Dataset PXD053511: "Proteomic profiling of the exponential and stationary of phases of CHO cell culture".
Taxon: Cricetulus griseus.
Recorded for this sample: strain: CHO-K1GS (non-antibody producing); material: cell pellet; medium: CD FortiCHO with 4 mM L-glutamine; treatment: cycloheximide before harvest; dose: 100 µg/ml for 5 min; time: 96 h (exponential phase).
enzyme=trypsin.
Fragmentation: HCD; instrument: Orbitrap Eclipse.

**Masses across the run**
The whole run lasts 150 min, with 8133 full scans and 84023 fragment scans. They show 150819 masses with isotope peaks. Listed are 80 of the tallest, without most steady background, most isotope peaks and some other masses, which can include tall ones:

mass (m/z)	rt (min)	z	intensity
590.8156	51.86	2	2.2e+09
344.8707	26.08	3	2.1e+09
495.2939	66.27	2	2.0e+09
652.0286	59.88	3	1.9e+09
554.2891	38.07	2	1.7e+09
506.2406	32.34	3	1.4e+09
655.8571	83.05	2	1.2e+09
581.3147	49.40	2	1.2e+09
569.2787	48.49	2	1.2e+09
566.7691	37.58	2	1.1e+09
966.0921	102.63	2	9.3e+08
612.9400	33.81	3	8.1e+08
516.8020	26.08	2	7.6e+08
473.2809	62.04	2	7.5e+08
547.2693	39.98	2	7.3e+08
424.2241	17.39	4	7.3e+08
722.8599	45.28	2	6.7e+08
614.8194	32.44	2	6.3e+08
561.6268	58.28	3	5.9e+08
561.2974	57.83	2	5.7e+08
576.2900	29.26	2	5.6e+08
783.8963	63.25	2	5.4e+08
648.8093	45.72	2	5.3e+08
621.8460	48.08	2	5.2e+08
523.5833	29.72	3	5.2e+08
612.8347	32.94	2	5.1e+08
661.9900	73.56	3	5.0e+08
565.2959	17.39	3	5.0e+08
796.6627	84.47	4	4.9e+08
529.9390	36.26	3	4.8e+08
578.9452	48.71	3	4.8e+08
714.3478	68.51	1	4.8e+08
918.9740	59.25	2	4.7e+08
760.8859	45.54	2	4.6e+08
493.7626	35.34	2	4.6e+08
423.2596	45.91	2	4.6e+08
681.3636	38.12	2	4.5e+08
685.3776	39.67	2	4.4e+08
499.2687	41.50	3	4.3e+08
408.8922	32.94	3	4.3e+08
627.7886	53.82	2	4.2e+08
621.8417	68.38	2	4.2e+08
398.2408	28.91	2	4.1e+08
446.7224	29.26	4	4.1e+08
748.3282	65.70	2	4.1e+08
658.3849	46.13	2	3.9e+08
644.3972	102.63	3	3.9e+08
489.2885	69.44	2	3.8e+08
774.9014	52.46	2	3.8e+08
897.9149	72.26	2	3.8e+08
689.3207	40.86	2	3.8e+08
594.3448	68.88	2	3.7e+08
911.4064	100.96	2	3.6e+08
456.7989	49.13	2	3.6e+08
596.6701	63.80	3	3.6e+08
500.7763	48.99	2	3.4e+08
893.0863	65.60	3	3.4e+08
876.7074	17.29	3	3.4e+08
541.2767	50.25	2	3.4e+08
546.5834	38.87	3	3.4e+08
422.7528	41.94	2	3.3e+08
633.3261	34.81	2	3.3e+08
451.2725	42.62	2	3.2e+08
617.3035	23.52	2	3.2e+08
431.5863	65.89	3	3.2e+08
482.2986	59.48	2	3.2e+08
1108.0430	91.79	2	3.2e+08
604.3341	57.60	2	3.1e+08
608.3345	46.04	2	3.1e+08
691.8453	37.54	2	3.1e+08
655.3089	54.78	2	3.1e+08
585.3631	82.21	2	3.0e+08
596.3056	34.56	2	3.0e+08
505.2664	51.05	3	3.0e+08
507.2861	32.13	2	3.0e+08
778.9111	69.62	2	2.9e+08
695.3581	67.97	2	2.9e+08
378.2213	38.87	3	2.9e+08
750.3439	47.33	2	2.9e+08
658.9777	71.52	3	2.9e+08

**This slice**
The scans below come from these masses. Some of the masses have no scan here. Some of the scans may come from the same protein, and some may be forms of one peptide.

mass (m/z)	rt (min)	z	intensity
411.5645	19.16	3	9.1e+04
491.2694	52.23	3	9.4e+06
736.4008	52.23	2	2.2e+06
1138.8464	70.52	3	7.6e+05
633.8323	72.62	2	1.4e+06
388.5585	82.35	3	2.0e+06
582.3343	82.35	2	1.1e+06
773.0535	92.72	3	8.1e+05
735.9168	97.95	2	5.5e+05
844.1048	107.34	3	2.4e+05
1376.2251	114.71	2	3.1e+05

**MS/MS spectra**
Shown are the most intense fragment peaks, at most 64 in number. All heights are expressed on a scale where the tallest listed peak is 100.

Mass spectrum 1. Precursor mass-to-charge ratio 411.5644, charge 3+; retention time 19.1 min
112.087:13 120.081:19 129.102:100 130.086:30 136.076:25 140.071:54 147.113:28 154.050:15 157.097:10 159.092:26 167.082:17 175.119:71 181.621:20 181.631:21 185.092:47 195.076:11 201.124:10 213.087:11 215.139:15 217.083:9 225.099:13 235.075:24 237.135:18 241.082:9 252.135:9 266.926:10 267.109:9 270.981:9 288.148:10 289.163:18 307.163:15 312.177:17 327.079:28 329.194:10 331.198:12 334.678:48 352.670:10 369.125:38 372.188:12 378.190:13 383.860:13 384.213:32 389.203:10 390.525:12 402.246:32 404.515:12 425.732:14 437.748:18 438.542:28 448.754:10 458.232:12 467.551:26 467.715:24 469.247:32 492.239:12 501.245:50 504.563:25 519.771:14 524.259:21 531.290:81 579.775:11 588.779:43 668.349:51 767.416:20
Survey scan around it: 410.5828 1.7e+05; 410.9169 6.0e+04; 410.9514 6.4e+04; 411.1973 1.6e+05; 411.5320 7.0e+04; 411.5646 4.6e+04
Peptide call: no peptide assigned

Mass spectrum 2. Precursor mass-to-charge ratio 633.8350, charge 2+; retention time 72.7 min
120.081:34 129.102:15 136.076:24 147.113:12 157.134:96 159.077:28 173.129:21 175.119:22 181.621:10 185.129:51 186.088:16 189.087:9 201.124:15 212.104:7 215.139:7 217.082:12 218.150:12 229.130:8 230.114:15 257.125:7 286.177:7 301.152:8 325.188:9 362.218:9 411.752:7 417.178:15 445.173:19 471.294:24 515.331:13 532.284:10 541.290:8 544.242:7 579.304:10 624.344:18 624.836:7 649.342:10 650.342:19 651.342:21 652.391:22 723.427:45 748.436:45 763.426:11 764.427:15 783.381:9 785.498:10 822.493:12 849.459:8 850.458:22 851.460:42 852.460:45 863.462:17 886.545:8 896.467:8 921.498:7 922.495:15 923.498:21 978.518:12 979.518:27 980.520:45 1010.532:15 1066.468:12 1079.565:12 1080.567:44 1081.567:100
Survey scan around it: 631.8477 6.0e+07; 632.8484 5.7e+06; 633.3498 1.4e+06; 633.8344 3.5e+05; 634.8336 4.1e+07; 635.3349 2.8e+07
Peptide call: [Gln->pyro-Glu]-QADFVAHNILR
Certainty: 99%
Protein: GMP synthase [glutamine-hydrolyzing] (Gmps, A0A9J7F5B8)
Peak annotations:
120.081 34 imm F
129.102 15 ?
136.076 24 ?
147.113 12 ?
157.134 96 ?
159.077 28 ?
173.129 21 ?
175.119 22 y1
181.621 10 ?
185.129 51 ?
186.088 16 ?
189.087 9 ?
201.124 15 ?
212.104 7 ?
215.139 7 ?
217.082 12 ?
218.150 12 ?
229.130 8 ?
230.114 15 ?
257.125 7 ?
286.177 7 ?
301.152 8 ?
325.188 9 ?
362.218 9 y6^2+
411.752 7 y7^2+
417.178 15 a4
445.173 19 b4
471.294 24 ?
515.331 13 y4
532.284 10 ?
541.290 8 ?
544.242 7 b5
579.304 10 ?
624.344 18 ?
624.836 7 ?
649.342 10 ?
650.342 19 ?
651.342 21 ?
652.391 22 y5
723.427 45 y6
748.436 45 ?
763.426 11 ?
764.427 15 ?
783.381 9 ?
785.498 10 ?
822.493 12 y7
849.459 8 ?
850.458 22 ?
851.460 42 ?
852.460 45 ?
863.462 17 ?
886.545 8 ?
896.467 8 ?
921.498 7 ?
922.495 15 ?
923.498 21 ?
978.518 12 ?
979.518 27 ?
980.520 45 ?
1010.532 15 ?
1066.468 12 ?
1079.565 12 ?
1080.567 44 ?
1081.567 100 ?

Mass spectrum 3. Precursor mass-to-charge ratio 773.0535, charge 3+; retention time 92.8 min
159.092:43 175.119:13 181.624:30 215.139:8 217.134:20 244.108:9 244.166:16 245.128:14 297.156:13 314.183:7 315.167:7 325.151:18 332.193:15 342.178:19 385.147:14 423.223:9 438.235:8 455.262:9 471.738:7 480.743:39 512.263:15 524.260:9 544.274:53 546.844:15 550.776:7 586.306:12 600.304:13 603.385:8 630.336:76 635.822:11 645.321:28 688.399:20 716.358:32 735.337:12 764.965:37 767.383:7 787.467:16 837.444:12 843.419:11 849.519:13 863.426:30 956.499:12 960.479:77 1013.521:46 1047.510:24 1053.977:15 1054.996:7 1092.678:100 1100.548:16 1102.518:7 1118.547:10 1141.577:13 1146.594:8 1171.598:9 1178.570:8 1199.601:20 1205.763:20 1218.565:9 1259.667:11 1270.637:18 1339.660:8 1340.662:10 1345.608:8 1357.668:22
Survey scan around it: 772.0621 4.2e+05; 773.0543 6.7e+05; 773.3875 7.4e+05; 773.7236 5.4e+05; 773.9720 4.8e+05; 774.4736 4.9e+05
Peptide call: AVFGHPFSLGWASPFATPDQGK
Certainty: 99%
Protein: Palmitoyltransferase (H671_4g13214, A0A061I5L1)
Peak annotations:
159.092 43 imm W
175.119 13 ?
181.624 30 ?
215.139 8 ?
217.134 20 int(PF-28)
244.108 9 int(GW)
244.166 16 ?
245.128 14 int(PF)
297.156 13 ?
314.183 7 y3-18
315.167 7 y3-17
325.151 18 ?
332.193 15 y3
342.178 19 ?
385.147 14 ?
423.223 9 ?
438.235 8 ?
455.262 9 ?
471.738 7 y9-18^2+
480.743 39 y9^2+
512.263 15 b5
524.260 9 y10^2+
544.274 53 y5
546.844 15 ?
550.776 7 y11-18^2+
586.306 12 ?
600.304 13 b11^2+
603.385 8 ?
630.336 76 ?
635.822 11 b12^2+
645.321 28 y6
688.399 20 ?
716.358 32 y7
735.337 12 ?
764.965 37 ?
767.383 7 p-17^3+
787.467 16 ?
837.444 12 ?
843.419 11 b8
849.519 13 ?
863.426 30 y8
956.499 12 b9
960.479 77 y9
1013.521 46 b10
1047.510 24 y10
1053.977 15 ?
1054.996 7 ?
1092.678 100 ?
1100.548 16 y11-18
1102.518 7 ?
1118.547 10 y11
1141.577 13 ?
1146.594 8 ?
1171.598 9 a11
1178.570 8 ?
1199.601 20 b11
1205.763 20 ?
1218.565 9 ?
1259.667 11 ?
1270.637 18 b12
1339.660 8 b13-18
1340.662 10 b13-18 iso1
1345.608 8 ?
1357.668 22 b13

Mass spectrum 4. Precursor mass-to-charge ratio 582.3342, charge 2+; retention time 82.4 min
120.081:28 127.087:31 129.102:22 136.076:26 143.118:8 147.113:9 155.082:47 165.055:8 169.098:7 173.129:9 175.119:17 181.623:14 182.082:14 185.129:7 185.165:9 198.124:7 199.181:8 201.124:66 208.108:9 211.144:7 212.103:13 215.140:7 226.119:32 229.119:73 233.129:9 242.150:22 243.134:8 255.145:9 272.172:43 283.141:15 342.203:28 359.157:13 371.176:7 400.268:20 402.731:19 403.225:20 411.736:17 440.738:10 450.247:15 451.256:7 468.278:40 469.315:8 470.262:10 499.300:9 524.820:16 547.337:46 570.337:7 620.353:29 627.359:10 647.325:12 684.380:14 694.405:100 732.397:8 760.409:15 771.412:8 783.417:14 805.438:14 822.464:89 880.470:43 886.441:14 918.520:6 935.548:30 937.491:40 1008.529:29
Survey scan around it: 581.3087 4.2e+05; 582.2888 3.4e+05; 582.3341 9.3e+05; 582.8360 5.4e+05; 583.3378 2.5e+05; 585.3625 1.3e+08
Peptide call: DLLQFFKPR
Certainty: 99%
Protein: Ubiquitin carboxyl-terminal hydrolase 7 (Usp7, A0A8C2MFA7)
Peak annotations:
120.081 28 imm F
127.087 31 ?
129.102 22 ?
136.076 26 ?
143.118 8 ?
147.113 9 ?
155.082 47 ?
165.055 8 ?
169.098 7 ?
173.129 9 ?
175.119 17 y1
181.623 14 ?
182.082 14 ?
185.129 7 ?
185.165 9 ?
198.124 7 ?
199.181 8 ?
201.124 66 a2
208.108 9 ?
211.144 7 ?
212.103 13 ?
215.140 7 ?
226.119 32 ?
229.119 73 b2
233.129 9 ?
242.150 22 int(LQ)
243.134 8 ?
255.145 9 y2-17
272.172 43 y2
283.141 15 ?
342.203 28 b3
359.157 13 ?
371.176 7 ?
400.268 20 y3
402.731 19 ?
403.225 20 y6-17^2+
411.736 17 y6^2+
440.738 10 ?
450.247 15 ?
451.256 7 ?
468.278 40 y7^2+
469.315 8 ?
470.262 10 b4
499.300 9 ?
524.820 16 y8^2+
547.337 46 y4
570.337 7 ?
620.353 29 ?
627.359 10 ?
647.325 12 ?
684.380 14 ?
694.405 100 y5
732.397 8 ?
760.409 15 ?
771.412 8 ?
783.417 14 ?
805.438 14 y6-17
822.464 89 y6
880.470 43 ?
886.441 14 ?
918.520 6 y7-17
935.548 30 y7
937.491 40 ?
1008.529 29 ?

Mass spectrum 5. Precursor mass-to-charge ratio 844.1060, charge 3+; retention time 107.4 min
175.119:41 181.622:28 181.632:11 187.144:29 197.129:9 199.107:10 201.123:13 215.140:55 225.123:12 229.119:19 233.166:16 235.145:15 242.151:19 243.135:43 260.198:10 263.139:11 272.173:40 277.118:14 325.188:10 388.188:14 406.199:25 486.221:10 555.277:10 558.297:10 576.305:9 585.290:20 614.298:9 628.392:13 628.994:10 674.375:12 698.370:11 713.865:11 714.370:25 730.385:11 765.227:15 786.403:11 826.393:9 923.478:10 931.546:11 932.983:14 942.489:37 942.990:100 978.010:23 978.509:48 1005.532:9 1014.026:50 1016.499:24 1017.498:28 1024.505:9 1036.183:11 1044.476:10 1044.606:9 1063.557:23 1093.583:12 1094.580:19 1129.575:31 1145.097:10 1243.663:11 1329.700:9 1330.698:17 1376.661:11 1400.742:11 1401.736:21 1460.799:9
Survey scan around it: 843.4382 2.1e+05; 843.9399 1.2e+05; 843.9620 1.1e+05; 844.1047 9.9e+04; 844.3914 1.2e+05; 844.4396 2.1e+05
Peptide call: ELYVAAPEGSIASILTEAQAHFGR
Certainty: 90%
Protein: FAD synthase (A0A8C2MX04)
Peak annotations:
175.119 41 y1
181.622 28 ?
181.632 11 ?
187.144 29 ?
197.129 9 ?
199.107 10 ?
201.123 13 ?
215.140 55 a2
225.123 12 b2-18
229.119 19 ?
233.166 16 ?
235.145 15 ?
242.151 19 int(VAA)
243.135 43 b2
260.198 10 ?
263.139 11 ?
272.173 40 ?
277.118 14 ?
325.188 10 ?
388.188 14 b3-18
406.199 25 b3
486.221 10 ?
555.277 10 int(PEGSIA)
558.297 10 b5-18
576.305 9 b5
585.290 20 ?
614.298 9 ?
628.392 13 ?
628.994 10 ?
674.375 12 ?
698.370 11 ?
713.865 11 ?
714.370 25 ?
730.385 11 ?
765.227 15 ?
786.403 11 y7
826.393 9 ?
923.478 10 ?
931.546 11 ?
932.983 14 ?
942.489 37 y18^2+
942.990 100 ?
978.010 23 y19^2+
978.509 48 y19^2+ iso1
1005.532 9 ?
1014.026 50 ?
1016.499 24 y9
1017.498 28 b10
1024.505 9 ?
1036.183 11 ?
1044.476 10 ?
1044.606 9 ?
1063.557 23 ?
1093.583 12 ?
1094.580 19 ?
1129.575 31 y10
1145.097 10 ?
1243.663 11 ?
1329.700 9 y12
1330.698 17 ?
1376.661 11 ?
1400.742 11 y13
1401.736 21 b14
1460.799 9 ?

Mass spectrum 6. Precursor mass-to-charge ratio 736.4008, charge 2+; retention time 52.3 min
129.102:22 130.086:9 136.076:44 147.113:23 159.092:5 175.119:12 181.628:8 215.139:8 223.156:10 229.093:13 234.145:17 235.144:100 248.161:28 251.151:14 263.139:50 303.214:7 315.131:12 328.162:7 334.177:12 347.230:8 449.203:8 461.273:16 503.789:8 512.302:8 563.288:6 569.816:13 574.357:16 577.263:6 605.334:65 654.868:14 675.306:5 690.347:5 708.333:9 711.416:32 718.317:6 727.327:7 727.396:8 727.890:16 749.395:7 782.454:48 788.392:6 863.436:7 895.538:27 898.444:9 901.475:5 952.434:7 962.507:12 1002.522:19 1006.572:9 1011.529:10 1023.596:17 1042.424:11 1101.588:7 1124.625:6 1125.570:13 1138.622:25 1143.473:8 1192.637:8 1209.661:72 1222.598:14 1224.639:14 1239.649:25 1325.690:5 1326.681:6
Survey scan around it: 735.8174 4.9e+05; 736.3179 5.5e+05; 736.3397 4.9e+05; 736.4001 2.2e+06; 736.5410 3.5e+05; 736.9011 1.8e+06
Peptide call: YVADQLAHLNVTK
Certainty: 99%
Protein: Mitochondrial ribosomal protein L57 (Mrpl57, G3H8I1)
Peak annotations:
129.102 22 y1-18
130.086 9 y1-17
136.076 44 imm Y
147.113 23 y1
159.092 5 ?
175.119 12 ?
181.628 8 ?
215.139 8 ?
223.156 10 int(HL-28)
229.093 13 ?
234.145 17 ?
235.144 100 a2
248.161 28 y2
251.151 14 int(HL)
263.139 50 b2
303.214 7 ?
315.131 12 int(ADQ)
328.162 7 ?
334.177 12 b3
347.230 8 y3
449.203 8 b4
461.273 16 y4
503.789 8 y9-17^2+
512.302 8 y9^2+
563.288 6 b10^2+
569.816 13 y10^2+
574.357 16 y5
577.263 6 b5
605.334 65 y11^2+
654.868 14 y12^2+
675.306 5 ?
690.347 5 b6
708.333 9 ?
711.416 32 y6
718.317 6 ?
727.327 7 ?
727.396 8 p-18^2+
727.890 16 p-17^2+
749.395 7 ?
782.454 48 y7
788.392 6 ?
863.436 7 ?
895.538 27 y8
898.444 9 b8
901.475 5 ?
952.434 7 ?
962.507 12 ?
1002.522 19 ?
1006.572 9 y9-17
1011.529 10 b9
1023.596 17 y9
1042.424 11 ?
1101.588 7 ?
1124.625 6 ?
1125.570 13 b10
1138.622 25 y10
1143.473 8 ?
1192.637 8 y11-17
1209.661 72 y11
1222.598 14 ?
1224.639 14 b11
1239.649 25 ?
1325.690 5 b12
1326.681 6 ?

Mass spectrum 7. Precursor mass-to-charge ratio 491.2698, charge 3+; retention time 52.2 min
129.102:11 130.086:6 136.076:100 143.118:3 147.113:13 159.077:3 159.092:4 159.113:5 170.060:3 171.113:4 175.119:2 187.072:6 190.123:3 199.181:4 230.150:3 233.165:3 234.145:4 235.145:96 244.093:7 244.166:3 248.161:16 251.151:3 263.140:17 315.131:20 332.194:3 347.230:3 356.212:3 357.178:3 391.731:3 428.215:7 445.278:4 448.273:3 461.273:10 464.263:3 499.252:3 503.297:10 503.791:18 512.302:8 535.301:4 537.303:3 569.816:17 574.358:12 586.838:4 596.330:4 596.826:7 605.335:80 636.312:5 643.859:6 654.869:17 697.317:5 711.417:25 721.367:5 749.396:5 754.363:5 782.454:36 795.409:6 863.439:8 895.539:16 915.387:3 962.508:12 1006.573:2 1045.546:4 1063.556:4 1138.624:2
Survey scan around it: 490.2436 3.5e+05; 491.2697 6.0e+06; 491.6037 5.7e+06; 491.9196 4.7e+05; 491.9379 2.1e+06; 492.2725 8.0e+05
Same neutral mass as scan 6, in a different charge state and at about the same time. Recurring here: that scan's y6, y7, y8, y9^2+, y10, y10^2+, y11^2+ and y12^2+.
Peptide call: YVADQLAHLNVTK
Certainty: 99%
Protein: Mitochondrial ribosomal protein L57 (Mrpl57, G3H8I1)
Peak annotations:
129.102 11 y1-18
130.086 6 y1-17
136.076 100 imm Y
143.118 3 int(VA-28)
147.113 13 y1
159.077 3 int(AD-28)
159.092 4 ?
159.113 5 ?
170.060 3 ?
171.113 4 int(VA)
175.119 2 ?
187.072 6 int(AD)
190.123 3 ?
199.181 4 ?
230.150 3 y2-18
233.165 3 ?
234.145 4 ?
235.145 96 a2
244.093 7 int(DQ)
244.166 3 ?
248.161 16 y2
251.151 3 int(HL)
263.140 17 b2
315.131 20 int(ADQ)
332.194 3 ?
347.230 3 y3
356.212 3 y6^2+
357.178 3 int(DQL)
391.731 3 y7^2+
428.215 7 int(ADQL)
445.278 4 ?
448.273 3 y8^2+
461.273 10 y4
464.263 3 int(HLNV)
499.252 3 ?
503.297 10 y9-18^2+
503.791 18 y9-17^2+
512.302 8 y9^2+
535.301 4 ?
537.303 3 ?
569.816 17 y10^2+
574.358 12 y5
586.838 4 ?
596.330 4 y11-18^2+
596.826 7 y11-17^2+
605.335 80 y11^2+
636.312 5 ?
643.859 6 ?
654.869 17 y12^2+
697.317 5 ?
711.417 25 y6
721.367 5 ?
749.396 5 ?
754.363 5 ?
782.454 36 y7
795.409 6 ?
863.439 8 ?
895.539 16 y8
915.387 3 ?
962.508 12 ?
1006.573 2 y9-17
1045.546 4 ?
1063.556 4 ?
1138.624 2 y10

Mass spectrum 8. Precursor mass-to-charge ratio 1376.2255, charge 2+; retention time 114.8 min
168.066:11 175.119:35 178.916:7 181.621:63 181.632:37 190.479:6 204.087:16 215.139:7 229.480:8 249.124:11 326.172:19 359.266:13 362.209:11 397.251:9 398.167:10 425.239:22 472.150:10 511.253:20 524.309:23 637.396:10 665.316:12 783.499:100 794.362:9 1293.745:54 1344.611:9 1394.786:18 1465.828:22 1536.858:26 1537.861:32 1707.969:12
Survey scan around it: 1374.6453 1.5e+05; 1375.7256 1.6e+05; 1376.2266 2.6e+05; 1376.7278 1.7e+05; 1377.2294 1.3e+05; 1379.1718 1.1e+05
Peptide call: TFITSDFMTGIAATPGNEIPVEVVLK via the M+1 peak
Certainty: 90%
Protein: GMP synthase [glutamine-hydrolyzing] (Gmps, A0A9J7F5B8)
Peak annotations:
168.066 11 ?
175.119 35 ?
178.916 7 ?
181.621 63 ?
181.632 37 ?
190.479 6 ?
204.087 16 ?
215.139 7 int(IT)
229.480 8 ?
249.124 11 b2
326.172 19 int(PVE)
359.266 13 y3
362.209 11 b3
397.251 9 ?
398.167 10 int(PGNE)
425.239 22 int(PVEV)
472.150 10 ?
511.253 20 int(PGNEI)
524.309 23 int(PVEVV)
637.396 10 int(PVEVVL)
665.316 12 b6
783.499 100 y7
794.362 9 ?
1293.745 54 y12
1344.611 9 ?
1394.786 18 y13
1465.828 22 y14
1536.858 26 y15
1537.861 32 y15 iso1
1707.969 12 ?

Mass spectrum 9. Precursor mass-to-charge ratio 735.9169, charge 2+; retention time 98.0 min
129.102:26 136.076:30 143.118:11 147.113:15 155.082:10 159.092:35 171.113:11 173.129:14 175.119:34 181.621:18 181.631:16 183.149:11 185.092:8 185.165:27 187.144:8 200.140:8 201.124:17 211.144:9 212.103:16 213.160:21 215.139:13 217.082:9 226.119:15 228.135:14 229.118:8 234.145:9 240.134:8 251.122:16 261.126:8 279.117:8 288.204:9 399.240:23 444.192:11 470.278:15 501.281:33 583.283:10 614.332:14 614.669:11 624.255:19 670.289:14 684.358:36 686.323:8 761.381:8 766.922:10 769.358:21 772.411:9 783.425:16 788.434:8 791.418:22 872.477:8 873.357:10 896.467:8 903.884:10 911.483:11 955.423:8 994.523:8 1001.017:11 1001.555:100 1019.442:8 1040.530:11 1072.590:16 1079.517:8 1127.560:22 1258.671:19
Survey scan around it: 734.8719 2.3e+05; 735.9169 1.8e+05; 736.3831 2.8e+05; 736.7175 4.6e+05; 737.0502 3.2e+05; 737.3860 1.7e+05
Peptide call: VIWAPLGGGIFGQR
Certainty: 90%
Protein: Rho GTPase activating protein 22 (A0A8C2MWR4)
Peak annotations:
129.102 26 ?
136.076 30 ?
143.118 11 ?
147.113 15 ?
155.082 10 ?
159.092 35 imm W
171.113 11 ?
173.129 14 ?
175.119 34 y1
181.621 18 ?
181.631 16 ?
183.149 11 ?
185.092 8 ?
185.165 27 a2
187.144 8 ?
200.140 8 ?
201.124 17 ?
211.144 9 ?
212.103 16 ?
213.160 21 b2
215.139 13 ?
217.082 9 ?
226.119 15 ?
228.135 14 int(LGG)
229.118 8 ?
234.145 9 ?
240.134 8 ?
251.122 16 ?
261.126 8 ?
279.117 8 ?
288.204 9 ?
399.240 23 b3
444.192 11 ?
470.278 15 b4
501.281 33 y10^2+
583.283 10 ?
614.332 14 ?
614.669 11 ?
624.255 19 ?
670.289 14 ?
684.358 36 ?
686.323 8 ?
761.381 8 ?
766.922 10 ?
769.358 21 ?
772.411 9 ?
783.425 16 ?
788.434 8 ?
791.418 22 y8
872.477 8 ?
873.357 10 ?
896.467 8 ?
903.884 10 ?
911.483 11 ?
955.423 8 ?
994.523 8 ?
1001.017 11 ?
1001.555 100 y10
1019.442 8 ?
1040.530 11 ?
1072.590 16 y11
1079.517 8 ?
1127.560 22 ?
1258.671 19 y12
Probably co-isolated: LVPNMTPEVVSEQVSSYLSK [z=3] - 147.11 -> y1; 234.15 -> y2; 684.36 -> y6; 783.43 -> y7; 911.48 -> y8; 1040.53 -> y9; 1127.56 -> y10

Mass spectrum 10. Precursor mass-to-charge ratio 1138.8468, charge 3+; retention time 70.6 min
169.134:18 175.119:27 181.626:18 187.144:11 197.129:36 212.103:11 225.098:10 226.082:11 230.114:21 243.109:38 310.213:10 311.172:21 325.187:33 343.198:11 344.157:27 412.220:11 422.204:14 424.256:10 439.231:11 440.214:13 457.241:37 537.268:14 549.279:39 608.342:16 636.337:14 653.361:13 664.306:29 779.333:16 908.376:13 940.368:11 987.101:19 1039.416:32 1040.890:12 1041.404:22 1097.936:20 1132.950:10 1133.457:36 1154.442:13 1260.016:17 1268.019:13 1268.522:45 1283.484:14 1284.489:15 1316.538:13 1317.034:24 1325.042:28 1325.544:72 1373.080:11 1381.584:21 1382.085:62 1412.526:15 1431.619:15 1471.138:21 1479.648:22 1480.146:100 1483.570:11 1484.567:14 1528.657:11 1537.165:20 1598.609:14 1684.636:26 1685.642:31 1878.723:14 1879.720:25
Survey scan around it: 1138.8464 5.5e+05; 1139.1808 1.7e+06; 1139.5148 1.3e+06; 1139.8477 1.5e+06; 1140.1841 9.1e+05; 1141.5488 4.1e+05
Peptide call: ITQNPVINGNVALSDGHSNAEEDMEDDTSWR
Certainty: 99%
Protein: Ubiquitin carboxyl-terminal hydrolase 7 (Usp7, A0A8C2MFA7)
Peak annotations:
169.134 18 ?
175.119 27 y1
181.626 18 ?
187.144 11 a2
197.129 36 b2-18
212.103 11 int(NP)
225.098 10 int(HS)
226.082 11 ?
230.114 21 int(TQ)
243.109 38 int(QN)
310.213 10 int(PVI)
311.172 21 int(NPV)
325.187 33 b3-18
343.198 11 b3
344.157 27 int(TQN)
412.220 11 ?
422.204 14 ?
424.256 10 int(NPVI)
439.231 11 b4-18
440.214 13 b4-17
457.241 37 b4
537.268 14 b5-17
549.279 39 y4
608.342 16 ?
636.337 14 b6-17
653.361 13 b6
664.306 29 y5
779.333 16 y6
908.376 13 y7
940.368 11 ?
987.101 19 ?
1039.416 32 y8
1040.890 12 y18^2+
1041.404 22 ?
1097.936 20 ?
1132.950 10 y20^2+
1133.457 36 ?
1154.442 13 y9
1260.016 17 ?
1268.019 13 y23^2+
1268.522 45 ?
1283.484 14 y10
1284.489 15 y10 iso1
1316.538 13 y24-17^2+
1317.034 24 y24-17^2+ iso1
1325.042 28 y24^2+
1325.544 72 y24^2+ iso1
1373.080 11 y25-17^2+
1381.584 21 y25^2+
1382.085 62 y25^2+ iso1
1412.526 15 y11
1431.619 15 ?
1471.138 21 y27-17^2+
1479.648 22 y27^2+
1480.146 100 ?
1483.570 11 y12
1484.567 14 y12 iso1
1528.657 11 ?
1537.165 20 ?
1598.609 14 ?
1684.636 26 y14
1685.642 31 y14 iso1
1878.723 14 y16
1879.720 25 y16 iso1

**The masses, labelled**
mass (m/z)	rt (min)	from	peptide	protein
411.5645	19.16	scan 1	unknown	-
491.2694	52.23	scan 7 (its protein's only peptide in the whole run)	YVADQLAHLNVTK	Mrpl57 (rests on one peptide)
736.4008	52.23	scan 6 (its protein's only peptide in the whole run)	YVADQLAHLNVTK	Mrpl57 (rests on one peptide)
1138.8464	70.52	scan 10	ITQNPVINGNVALSDGHSNAEEDMEDDTSWR	Usp7
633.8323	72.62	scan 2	[Gln->pyro-Glu]-QADFVAHNILR	Gmps
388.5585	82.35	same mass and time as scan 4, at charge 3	DLLQFFKPR	Usp7
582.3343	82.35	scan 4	DLLQFFKPR	Usp7
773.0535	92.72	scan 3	AVFGHPFSLGWASPFATPDQGK	Palmitoyltransferase (A0A061I5L1)
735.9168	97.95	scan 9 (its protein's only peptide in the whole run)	VIWAPLGGGIFGQR	Rho GTPase activating protein 22 (A0A8C2MWR4) (rests on one peptide)
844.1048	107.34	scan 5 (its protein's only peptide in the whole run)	ELYVAAPEGSIASILTEAQAHFGR	FAD synthase (A0A8C2MX04) (rests on one peptide)
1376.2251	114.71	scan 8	TFITSDFMTGIAATPGNEIPVEVVLK via the M+1 peak	Gmps

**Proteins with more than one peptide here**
- Scans 2 and 8: 2 peptides of GMP synthase [glutamine-hydrolyzing] (Gmps, A0A9J7F5B8). These scans cover residues 630-640 and 679-704 of its 733 residues.
- Scans 4 and 10: 2 peptides of Ubiquitin carboxyl-terminal hydrolase 7 (Usp7, A0A8C2MFA7). These scans cover residues 63-93 and 890-898 of its 1129 residues.